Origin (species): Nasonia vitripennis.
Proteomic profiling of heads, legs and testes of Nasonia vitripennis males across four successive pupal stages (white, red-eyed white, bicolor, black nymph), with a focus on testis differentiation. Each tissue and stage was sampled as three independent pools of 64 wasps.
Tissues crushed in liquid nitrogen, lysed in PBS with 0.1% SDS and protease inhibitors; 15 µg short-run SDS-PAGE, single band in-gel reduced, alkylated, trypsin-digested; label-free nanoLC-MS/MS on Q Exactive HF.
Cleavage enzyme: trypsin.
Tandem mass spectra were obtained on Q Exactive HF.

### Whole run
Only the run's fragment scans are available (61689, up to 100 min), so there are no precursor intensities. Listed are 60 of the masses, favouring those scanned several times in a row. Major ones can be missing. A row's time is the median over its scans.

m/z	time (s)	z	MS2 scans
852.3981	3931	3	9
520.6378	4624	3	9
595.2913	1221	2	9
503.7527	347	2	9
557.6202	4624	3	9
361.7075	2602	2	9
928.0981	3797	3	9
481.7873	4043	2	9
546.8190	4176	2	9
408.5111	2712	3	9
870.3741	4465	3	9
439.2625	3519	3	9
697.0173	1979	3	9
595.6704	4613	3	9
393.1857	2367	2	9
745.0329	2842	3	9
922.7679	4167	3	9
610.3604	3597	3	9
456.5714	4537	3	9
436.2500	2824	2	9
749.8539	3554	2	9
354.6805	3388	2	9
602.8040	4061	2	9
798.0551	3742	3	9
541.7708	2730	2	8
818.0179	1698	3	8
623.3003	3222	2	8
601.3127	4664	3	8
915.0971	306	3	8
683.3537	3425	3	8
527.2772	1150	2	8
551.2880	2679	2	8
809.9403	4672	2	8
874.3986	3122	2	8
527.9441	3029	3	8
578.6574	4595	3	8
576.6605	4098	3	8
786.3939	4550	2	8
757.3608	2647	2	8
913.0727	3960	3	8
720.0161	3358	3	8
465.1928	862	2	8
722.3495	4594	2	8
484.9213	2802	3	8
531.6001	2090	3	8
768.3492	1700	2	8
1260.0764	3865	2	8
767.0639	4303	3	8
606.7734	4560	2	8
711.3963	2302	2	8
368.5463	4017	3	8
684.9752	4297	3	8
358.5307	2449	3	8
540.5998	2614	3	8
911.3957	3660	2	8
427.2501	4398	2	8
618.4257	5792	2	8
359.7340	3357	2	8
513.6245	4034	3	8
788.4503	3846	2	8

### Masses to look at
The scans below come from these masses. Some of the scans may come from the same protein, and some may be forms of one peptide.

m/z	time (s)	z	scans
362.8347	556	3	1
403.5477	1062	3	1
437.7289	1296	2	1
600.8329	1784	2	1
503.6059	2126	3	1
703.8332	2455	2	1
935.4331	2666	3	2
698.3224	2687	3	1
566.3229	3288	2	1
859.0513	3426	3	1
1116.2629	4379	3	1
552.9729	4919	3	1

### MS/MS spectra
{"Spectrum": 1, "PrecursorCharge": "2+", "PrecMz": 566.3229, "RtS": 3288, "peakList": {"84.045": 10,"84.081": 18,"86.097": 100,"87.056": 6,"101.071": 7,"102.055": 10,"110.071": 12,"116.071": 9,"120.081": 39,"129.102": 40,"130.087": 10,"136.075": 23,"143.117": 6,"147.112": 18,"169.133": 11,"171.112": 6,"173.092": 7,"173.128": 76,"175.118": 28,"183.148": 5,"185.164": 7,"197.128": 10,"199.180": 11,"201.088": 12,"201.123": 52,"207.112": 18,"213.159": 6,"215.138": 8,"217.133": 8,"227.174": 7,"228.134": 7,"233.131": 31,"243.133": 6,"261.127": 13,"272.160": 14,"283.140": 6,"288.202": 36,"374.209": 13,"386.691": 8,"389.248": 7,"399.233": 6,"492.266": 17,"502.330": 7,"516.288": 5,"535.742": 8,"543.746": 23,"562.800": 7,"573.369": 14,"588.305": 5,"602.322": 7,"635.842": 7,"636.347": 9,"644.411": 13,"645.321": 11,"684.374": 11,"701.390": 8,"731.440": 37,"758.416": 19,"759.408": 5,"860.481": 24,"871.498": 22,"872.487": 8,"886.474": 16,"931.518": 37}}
Top candidate: SLAESAALTLR
Reliability: 0.99
Close rivals: none close
Source protein: Protein deacetylase HDAC6 (A0A7M7QFI6)
Labelled peaks: y1 = 175.118; y2 = 288.202; y3 = 389.248; y4 = 502.330; y5 = 573.369; y6 = 644.411; y7 = 731.440; y8 = 860.481; y9 = 931.518; b2 = 201.123; b3 = 272.160; a2 = 173.128; int(AE-CO) = 173.092; int(LT-H2O) = 197.128; int(AE) = 201.088; int(LT) = 215.138; immonium E-H2O = 84.045; immonium L/I = 86.097; immonium E = 102.055

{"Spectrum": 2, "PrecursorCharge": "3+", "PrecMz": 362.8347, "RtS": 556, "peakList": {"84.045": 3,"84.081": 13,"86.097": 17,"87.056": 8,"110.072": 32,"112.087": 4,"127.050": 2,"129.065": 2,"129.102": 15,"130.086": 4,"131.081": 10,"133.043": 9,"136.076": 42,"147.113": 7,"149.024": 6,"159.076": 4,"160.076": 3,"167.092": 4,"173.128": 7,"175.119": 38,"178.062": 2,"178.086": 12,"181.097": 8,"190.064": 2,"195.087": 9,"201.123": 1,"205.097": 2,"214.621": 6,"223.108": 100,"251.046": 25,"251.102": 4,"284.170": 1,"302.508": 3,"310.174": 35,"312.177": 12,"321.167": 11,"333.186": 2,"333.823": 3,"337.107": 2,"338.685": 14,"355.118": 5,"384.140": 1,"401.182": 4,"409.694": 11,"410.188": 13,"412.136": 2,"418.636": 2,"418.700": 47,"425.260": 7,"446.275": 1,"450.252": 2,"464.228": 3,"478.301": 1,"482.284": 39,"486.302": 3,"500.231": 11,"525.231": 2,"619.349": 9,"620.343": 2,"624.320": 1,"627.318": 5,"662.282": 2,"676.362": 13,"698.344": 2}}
Top candidate: SYC[+57.0215]GHGIHR
Reliability: 0.99
Close rivals: none close
Source protein: Methionine aminopeptidase (100122741, A0A7M7LRJ1)
Labelled peaks: y1 = 175.119; y2 = 312.177; y3 = 425.260; y4 = 482.284; y5++ = 310.174; y6 = 676.362; y6++ = 338.685; y7++ = 418.700; y8++ = 500.231; y8+++ = 333.823; b2 = 251.102; y7-NH3++ = 410.188; a2 = 223.108; int(GH-CO) = 167.092; int(GH) = 195.087; int(C[+57.0215]GH) = 355.118; int(C[+57.0215]GHG) = 412.136; immonium L/I = 86.097; immonium H = 110.072; immonium R-NH3 = 112.087; immonium C(cam) = 133.043; immonium Y = 136.076

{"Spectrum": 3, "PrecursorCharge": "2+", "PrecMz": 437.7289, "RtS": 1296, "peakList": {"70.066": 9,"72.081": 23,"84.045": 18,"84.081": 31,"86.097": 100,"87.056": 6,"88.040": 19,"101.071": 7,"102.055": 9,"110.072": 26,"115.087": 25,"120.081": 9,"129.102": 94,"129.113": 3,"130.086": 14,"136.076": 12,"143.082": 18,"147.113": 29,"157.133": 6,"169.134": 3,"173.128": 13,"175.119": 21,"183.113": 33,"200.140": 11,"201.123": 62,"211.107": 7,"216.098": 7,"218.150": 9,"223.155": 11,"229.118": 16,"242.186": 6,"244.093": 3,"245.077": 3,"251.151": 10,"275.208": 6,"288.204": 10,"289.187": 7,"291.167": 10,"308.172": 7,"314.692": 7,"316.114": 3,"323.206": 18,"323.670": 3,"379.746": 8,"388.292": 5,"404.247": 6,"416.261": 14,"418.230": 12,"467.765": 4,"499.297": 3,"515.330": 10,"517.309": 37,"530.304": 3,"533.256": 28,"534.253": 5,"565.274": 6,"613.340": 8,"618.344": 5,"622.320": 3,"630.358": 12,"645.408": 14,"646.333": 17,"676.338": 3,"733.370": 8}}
Top candidate: EVLDEAAK
Reliability: 0.99
Close rivals: none close
Source protein: Methionine aminopeptidase (100122741, A0A7M7LRJ1)
Labelled peaks: y1 = 147.113; y2 = 218.150; y3 = 289.187; y4 = 418.230; y5 = 533.256; y6++ = 323.670; b2 = 229.118; y1-H2O = 129.102; y1-NH3 = 130.086; y2-H2O = 200.140; b2-H2O = 211.107; a1 = 102.055; a2 = 201.123; int(DEA) = 316.114; immonium V = 72.081; immonium E-H2O = 84.045; immonium K-NH3 = 84.081; immonium L/I = 86.097; immonium D = 88.040
Another precursor seems to contribute: AADDVISGK, charge 2, m/z 438.23; its peaks: b2 = 143.082; y3 = 291.167; y4 = 404.247; y6 = 618.344; y7 = 733.370

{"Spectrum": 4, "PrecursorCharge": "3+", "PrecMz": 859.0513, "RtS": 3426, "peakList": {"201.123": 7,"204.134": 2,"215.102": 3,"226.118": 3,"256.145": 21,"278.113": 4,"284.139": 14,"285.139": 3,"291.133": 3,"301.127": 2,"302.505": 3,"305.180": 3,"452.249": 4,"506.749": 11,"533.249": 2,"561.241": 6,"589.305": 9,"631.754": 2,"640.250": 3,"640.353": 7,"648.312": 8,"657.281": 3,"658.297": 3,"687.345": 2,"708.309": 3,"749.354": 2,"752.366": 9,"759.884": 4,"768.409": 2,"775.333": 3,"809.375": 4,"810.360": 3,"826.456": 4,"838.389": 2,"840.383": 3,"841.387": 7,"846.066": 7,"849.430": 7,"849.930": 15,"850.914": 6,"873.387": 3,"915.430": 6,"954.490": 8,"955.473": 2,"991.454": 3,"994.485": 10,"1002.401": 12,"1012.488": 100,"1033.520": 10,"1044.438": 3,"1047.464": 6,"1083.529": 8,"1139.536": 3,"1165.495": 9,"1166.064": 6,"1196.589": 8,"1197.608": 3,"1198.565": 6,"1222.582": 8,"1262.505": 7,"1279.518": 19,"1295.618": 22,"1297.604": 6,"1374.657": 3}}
Top candidate: GDNKNQSEEYNPWPYYHFTGK with an M+1 precursor
Reliability: 0.99
Close rivals: none close
Source protein: Methionine aminopeptidase (100122741, A0A7M7LRJ1)
Labelled peaks: y2 = 204.134; y3 = 305.180; y4 = 452.249; y5 = 589.305; y6 = 752.366; y7 = 915.430; y8 = 1012.488; y8++ = 506.749; y9 = 1198.565; y10 = 1295.618; y10++ = 648.312; b9 = 1002.401; b11 = 1279.518; y8-H2O = 994.485; b11-NH3 = 1262.505; b11-NH3++ = 631.754; int(PW-CO) = 256.145; int(YN) = 278.113; int(PW) = 284.139; int(YH) = 301.127; int(YNPW) = 561.241; int(PYYHF) = 708.309

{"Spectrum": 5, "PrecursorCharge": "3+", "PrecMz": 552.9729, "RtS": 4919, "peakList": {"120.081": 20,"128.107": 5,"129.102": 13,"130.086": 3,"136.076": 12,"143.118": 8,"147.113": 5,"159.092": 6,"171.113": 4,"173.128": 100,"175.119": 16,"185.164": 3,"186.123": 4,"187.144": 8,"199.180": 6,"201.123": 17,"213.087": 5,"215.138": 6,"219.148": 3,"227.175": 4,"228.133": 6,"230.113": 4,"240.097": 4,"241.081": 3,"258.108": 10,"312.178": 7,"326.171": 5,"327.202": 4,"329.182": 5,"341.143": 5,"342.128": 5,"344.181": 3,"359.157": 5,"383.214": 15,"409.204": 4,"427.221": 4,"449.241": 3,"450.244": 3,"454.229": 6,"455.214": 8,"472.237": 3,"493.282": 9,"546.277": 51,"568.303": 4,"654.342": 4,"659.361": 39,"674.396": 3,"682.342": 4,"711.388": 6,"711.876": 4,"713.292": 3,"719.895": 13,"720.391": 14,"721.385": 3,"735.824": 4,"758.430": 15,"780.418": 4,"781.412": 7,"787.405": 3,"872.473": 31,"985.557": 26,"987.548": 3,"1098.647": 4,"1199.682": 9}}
Top candidate: SIQETILNVIYAHR
Reliability: 0.99
Close rivals: none close
Source protein: Protein deacetylase HDAC6 (A0A7M7QFI6)
Labelled peaks: y1 = 175.119; y2 = 312.178; y3 = 383.214; y4 = 546.277; y5 = 659.361; y6 = 758.430; y7 = 872.473; y8 = 985.557; y8++ = 493.282; y9 = 1098.647; y10 = 1199.682; b2 = 201.123; b3 = 329.182; y12-H2O++ = 719.895; y12-NH3++ = 720.391; b6-H2O = 654.342; a2 = 173.128; int(TI-CO) = 187.144; int(IL-CO) = 199.180; int(TI) = 215.138; int(IL) = 227.175; int(LN) = 228.133; int(QE-CO) = 230.113; int(QE-H2O) = 240.097; int(QE) = 258.108; int(ETI-H2O) = 326.171; int(LNV) = 327.202; int(QET-H2O) = 341.143; int(ETI) = 344.181; int(QET) = 359.157; int(IQET) = 472.237; immonium Y = 136.076

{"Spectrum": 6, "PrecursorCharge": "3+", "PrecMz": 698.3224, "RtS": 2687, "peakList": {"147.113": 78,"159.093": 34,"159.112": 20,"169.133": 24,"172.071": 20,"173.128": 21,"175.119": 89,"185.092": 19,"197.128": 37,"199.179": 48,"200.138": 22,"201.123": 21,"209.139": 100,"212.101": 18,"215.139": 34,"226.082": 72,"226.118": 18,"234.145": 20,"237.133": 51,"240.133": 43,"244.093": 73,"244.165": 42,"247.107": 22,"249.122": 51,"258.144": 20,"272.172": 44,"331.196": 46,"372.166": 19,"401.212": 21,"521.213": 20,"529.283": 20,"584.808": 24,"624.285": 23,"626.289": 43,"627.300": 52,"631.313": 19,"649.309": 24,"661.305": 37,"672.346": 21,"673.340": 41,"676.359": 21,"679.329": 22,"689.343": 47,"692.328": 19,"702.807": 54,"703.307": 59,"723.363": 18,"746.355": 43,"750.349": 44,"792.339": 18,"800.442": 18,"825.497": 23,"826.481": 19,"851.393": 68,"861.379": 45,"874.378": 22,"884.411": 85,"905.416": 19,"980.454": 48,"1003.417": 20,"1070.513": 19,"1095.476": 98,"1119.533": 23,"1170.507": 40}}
Top candidate: ENFPSLPHNGDPEQEPER with an M+1 precursor
Reliability: 0.85
Close rivals: none close
Source protein: Protein deacetylase HDAC6 (A0A7M7QFI6)
Labelled peaks: y1 = 175.119; y3 = 401.212; y7 = 884.411; y10 = 1170.507; y12++ = 702.807; y15++ = 851.393; b2 = 244.093; y13-H2O++ = 750.349; b2-H2O = 226.082; b8-NH3 = 905.416; int(PHNGD) = 521.213; y12++ isotope = 703.307

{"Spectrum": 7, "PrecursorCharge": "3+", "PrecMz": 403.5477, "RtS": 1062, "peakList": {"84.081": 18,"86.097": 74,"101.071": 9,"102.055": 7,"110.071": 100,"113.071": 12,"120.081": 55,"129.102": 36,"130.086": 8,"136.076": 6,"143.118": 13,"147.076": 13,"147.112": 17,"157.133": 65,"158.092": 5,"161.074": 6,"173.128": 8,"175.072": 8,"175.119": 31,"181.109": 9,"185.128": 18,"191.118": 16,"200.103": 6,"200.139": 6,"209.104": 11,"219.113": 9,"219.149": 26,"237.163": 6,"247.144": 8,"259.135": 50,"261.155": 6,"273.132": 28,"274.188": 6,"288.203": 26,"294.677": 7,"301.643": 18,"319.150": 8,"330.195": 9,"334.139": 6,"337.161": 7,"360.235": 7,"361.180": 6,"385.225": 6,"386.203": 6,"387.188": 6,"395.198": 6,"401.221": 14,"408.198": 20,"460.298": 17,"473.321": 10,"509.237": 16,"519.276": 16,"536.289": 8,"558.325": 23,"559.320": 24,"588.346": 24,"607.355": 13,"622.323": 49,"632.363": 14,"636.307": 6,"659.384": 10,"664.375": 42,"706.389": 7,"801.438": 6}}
Top candidate: HAQAHGFSVVR
Reliability: 0.99
Close rivals: none close
Source protein: Methionine aminopeptidase (100122741, A0A7M7LRJ1)
Labelled peaks: y1 = 175.119; y2 = 274.188; y5 = 607.355; y6 = 664.375; y7 = 801.438; y7++ = 401.221; y10++ = 536.289; b2 = 209.104; b3 = 337.161; b4 = 408.198; b5++ = 273.132; b6++ = 301.643; y1-NH3 = 158.092; b3-H2O = 319.150; a2 = 181.109; immonium Q = 101.071; immonium H = 110.071; immonium F = 120.081

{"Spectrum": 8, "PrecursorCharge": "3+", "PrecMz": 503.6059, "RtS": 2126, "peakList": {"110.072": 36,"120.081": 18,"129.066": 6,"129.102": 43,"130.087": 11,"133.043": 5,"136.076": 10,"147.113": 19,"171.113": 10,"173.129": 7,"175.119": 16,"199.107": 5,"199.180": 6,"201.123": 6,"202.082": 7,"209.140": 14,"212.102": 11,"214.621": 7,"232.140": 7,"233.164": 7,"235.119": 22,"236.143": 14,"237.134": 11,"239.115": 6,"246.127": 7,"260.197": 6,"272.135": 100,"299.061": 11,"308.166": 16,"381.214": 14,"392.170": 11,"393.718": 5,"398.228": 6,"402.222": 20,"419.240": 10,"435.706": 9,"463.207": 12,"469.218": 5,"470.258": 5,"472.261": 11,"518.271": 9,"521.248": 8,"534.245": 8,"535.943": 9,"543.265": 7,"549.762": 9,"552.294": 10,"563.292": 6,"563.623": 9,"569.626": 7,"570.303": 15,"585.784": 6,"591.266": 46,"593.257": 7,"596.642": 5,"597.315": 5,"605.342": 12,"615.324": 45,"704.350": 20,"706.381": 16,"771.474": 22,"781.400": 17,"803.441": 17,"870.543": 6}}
Top candidate: LFHTAPNIPHYAK
Reliability: 0.99
Close rivals: none close
Source protein: Methionine aminopeptidase (100122741, A0A7M7LRJ1)
Labelled peaks: y1 = 147.113; y3 = 381.214; y4 = 518.271; y5 = 615.324; y5++ = 308.166; y8++ = 470.258; b5 = 570.303; b7 = 781.400; y1-H2O = 129.102; y1-NH3 = 130.087; y2-NH3 = 201.123; b5-H2O = 552.294; a2 = 233.164; int(PHYA) = 469.218; immonium H = 110.072; immonium F = 120.081; immonium Y = 136.076

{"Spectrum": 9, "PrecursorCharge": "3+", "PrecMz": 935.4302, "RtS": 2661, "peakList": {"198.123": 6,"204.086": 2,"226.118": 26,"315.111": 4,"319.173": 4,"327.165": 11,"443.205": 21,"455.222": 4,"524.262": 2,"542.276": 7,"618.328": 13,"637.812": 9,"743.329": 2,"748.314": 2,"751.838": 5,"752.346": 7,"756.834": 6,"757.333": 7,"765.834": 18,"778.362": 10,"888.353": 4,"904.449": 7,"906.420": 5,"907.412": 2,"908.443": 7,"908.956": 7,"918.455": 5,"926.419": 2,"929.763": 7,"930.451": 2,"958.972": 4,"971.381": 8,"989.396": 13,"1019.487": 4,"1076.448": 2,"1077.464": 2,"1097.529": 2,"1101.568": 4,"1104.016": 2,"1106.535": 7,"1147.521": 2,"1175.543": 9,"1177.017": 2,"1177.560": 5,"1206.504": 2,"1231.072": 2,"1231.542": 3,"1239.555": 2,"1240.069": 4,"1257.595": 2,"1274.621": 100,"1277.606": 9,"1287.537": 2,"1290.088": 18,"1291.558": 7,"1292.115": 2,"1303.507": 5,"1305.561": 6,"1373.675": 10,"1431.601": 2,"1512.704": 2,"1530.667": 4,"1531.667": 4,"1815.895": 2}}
Top candidate: PQTQGSC[+57.0215]ETPGC[+57.0215]KVPASLQC[+57.0215]PTC[+57.0215]LK
Reliability: 0.99
Close rivals: none close
Source protein: Methionine aminopeptidase (100122741, A0A7M7LRJ1)
Labelled peaks: y5 = 618.328; y6 = 778.362; y7 = 906.420; y8 = 1019.487; y9 = 1106.535; y10 = 1177.560; y11 = 1274.621; y11++ = 637.812; y12 = 1373.675; y16 = 1815.895; y16++ = 908.443; y17++ = 958.972; y21++ = 1175.543; y22++ = 1239.555; y23++ = 1290.088; b2 = 226.118; b3 = 327.165; b4 = 455.222; b8 = 888.353; b9 = 989.396; b12 = 1303.507; b13 = 1431.601; b14 = 1530.667; b14++ = 765.834; y11-NH3 = 1257.595; y22-NH3++ = 1231.072; b9-H2O = 971.381; b14-H2O++ = 756.834; b14-NH3++ = 757.333; a2 = 198.123; p-NH3+++ = 929.763; int(PGC[+57.0215]) = 315.111; int(PGC[+57.0215]K) = 443.205; int(PGC[+57.0215]KV) = 542.276; b14 isotope = 1531.667

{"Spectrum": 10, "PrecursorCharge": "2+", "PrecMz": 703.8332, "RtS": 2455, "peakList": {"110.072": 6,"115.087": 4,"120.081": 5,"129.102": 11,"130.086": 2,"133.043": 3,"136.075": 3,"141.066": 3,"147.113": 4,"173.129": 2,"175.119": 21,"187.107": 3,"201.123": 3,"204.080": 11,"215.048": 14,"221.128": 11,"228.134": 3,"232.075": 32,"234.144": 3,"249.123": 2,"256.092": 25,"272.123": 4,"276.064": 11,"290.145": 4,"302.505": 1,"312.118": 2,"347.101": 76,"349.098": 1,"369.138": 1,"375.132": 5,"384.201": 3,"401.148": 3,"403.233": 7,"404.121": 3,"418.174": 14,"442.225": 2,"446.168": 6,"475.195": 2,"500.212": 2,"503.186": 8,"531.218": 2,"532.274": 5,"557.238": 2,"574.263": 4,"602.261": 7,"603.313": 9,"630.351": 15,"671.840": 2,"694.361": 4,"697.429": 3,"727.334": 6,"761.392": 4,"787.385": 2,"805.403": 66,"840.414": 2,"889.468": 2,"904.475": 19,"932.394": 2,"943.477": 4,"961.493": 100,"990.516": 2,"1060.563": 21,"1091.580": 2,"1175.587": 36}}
Top candidate: AC[+57.0215]DVGVTTAEIDR
Reliability: 0.99
Close rivals: none close
Source protein: Methionine aminopeptidase (100122741, A0A7M7LRJ1)
Labelled peaks: y1 = 175.119; y2 = 290.145; y3 = 403.233; y4 = 532.274; y5 = 603.313; y7 = 805.403; y8 = 904.475; y9 = 961.493; y10 = 1060.563; y11 = 1175.587; b2 = 232.075; b3 = 347.101; b4 = 446.168; b5 = 503.186; b6 = 602.261; y7-H2O = 787.385; y9-H2O = 943.477; a2 = 204.080; a4 = 418.174; a5 = 475.195; a6 = 574.263; int(VT-CO) = 173.129; int(VT) = 201.123; int(DVG) = 272.123; int(C[+57.0215]D) = 276.064; int(C[+57.0215]DV) = 375.132; immonium C(cam) = 133.043

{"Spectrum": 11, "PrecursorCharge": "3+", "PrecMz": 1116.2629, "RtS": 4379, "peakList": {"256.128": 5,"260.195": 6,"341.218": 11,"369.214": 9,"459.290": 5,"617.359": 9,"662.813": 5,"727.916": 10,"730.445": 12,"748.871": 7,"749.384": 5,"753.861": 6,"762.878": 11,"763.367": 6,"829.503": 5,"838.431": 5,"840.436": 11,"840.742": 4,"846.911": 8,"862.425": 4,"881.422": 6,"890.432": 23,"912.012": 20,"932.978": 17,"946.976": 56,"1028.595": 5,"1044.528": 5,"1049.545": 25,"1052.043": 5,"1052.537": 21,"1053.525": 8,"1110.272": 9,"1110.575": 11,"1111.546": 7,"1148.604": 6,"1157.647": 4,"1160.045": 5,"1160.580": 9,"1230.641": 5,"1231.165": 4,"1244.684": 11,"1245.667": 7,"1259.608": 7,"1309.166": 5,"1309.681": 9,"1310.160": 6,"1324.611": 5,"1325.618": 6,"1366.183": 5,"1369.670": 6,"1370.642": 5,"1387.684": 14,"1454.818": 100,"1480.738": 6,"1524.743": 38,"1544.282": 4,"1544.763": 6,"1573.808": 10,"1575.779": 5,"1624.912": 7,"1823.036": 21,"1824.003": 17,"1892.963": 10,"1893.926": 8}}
Top candidate: TVPESIGRPDYATHPTGIPLSEQAVLSAAQIK
Reliability: 0.90
Close rivals: none close
Source protein: Methionine aminopeptidase (100122741, A0A7M7LRJ1)
Labelled peaks: y2 = 260.195; y4 = 459.290; y6 = 617.359; y7 = 730.445; y8 = 829.503; y10 = 1028.595; y11 = 1157.647; y12 = 1244.684; y14 = 1454.818; y14++ = 727.916; y16 = 1624.912; y18 = 1823.036; y18++ = 912.012; y30++ = 1573.808; y30+++ = 1049.545; b10 = 1052.537; b13 = 1387.684; b14 = 1524.743; b14++ = 762.878; b17++ = 890.432; b18 = 1892.963; b18++ = 946.976; b20++ = 1052.043; b24++ = 1259.608; b25++ = 1309.166; b30++ = 1544.282; y24-NH3++ = 1245.667; b13-H2O = 1369.670; b13-NH3 = 1370.642; b14-H2O++ = 753.861; b17-H2O++ = 881.422; p-H2O+++ = 1110.272; p-NH3+++ = 1110.575; int(PTG) = 256.128; int(PTGI) = 369.214

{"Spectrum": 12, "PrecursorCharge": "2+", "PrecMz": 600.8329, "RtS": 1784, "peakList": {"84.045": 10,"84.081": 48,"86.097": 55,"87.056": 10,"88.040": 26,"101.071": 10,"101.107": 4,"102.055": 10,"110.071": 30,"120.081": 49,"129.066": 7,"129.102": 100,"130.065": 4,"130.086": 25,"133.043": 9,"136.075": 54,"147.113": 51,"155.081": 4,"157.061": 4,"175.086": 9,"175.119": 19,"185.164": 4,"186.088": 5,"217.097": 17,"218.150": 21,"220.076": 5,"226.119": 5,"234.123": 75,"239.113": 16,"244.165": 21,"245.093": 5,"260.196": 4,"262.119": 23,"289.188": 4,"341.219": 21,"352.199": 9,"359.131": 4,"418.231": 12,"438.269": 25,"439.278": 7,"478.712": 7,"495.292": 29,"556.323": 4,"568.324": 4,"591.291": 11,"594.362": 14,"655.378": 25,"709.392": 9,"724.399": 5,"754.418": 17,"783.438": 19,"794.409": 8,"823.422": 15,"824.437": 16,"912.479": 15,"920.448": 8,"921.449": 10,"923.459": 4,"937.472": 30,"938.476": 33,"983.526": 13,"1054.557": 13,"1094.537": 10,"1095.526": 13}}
Against scan 3, the neutral mass is about 326.21 Da heavier. Shared peaks include that scan's y1, y2, y3 and y4.
Top candidate: LGREVLDEAAK
Reliability: 0.90
Close rivals: none close
Source protein: Methionine aminopeptidase (100122741, A0A7M7LRJ1)
Labelled peaks: y1 = 147.113; y2 = 218.150; y3 = 289.188; y4 = 418.231; b7 = 783.438; b8 = 912.479; b9 = 983.526; b10 = 1054.557; y1-H2O = 129.102; y1-NH3 = 130.086; immonium E-H2O = 84.045; immonium K-NH3 = 84.081; immonium L/I = 86.097; immonium D = 88.040; immonium K = 101.107; immonium E = 102.055
Another precursor seems to contribute: NFNNDVGPPPK, charge 2, m/z 599.79; its peaks: y2 = 244.165; b2 = 262.119; y3 = 341.219; y4 = 438.269; y5 = 495.292; y6 = 594.362; y7 = 709.392; y9 = 937.472

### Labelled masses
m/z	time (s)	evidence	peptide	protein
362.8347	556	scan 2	SYC[+57.0215]GHGIHR	Methionine aminopeptidase (A0A7M7LRJ1)
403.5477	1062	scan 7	HAQAHGFSVVR	Methionine aminopeptidase (A0A7M7LRJ1)
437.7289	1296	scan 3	EVLDEAAK	Methionine aminopeptidase (A0A7M7LRJ1)
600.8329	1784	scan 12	LGREVLDEAAK	Methionine aminopeptidase (A0A7M7LRJ1)
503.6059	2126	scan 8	LFHTAPNIPHYAK	Methionine aminopeptidase (A0A7M7LRJ1)
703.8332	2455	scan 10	AC[+57.0215]DVGVTTAEIDR	Methionine aminopeptidase (A0A7M7LRJ1)
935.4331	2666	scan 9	PQTQGSC[+57.0215]ETPGC[+57.0215]KVPASLQC[+57.0215]PTC[+57.0215]LK	Methionine aminopeptidase (A0A7M7LRJ1)
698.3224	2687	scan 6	ENFPSLPHNGDPEQEPER with an M+1 precursor	Protein deacetylase HDAC6 (A0A7M7QFI6)
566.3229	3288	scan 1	SLAESAALTLR	Protein deacetylase HDAC6 (A0A7M7QFI6)
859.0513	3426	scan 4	GDNKNQSEEYNPWPYYHFTGK with an M+1 precursor	Methionine aminopeptidase (A0A7M7LRJ1)
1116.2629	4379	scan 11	TVPESIGRPDYATHPTGIPLSEQAVLSAAQIK	Methionine aminopeptidase (A0A7M7LRJ1)
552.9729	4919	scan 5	SIQETILNVIYAHR	Protein deacetylase HDAC6 (A0A7M7QFI6)

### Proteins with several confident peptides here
- Scans 1, 5 and 6: 3 peptides of Protein deacetylase HDAC6 (A0A7M7QFI6). These scans cover residues 464-474, 493-506 and 968-985 of its 1186 residues.
- Scans 2, 3, 4, 7, 8, 9, 10, 11 and 12: 9 peptides of Methionine aminopeptidase (100122741, A0A7M7LRJ1). These scans cover residues 2-26, 56-76, 87-118, 134-157 and 268-300 of its 376 residues.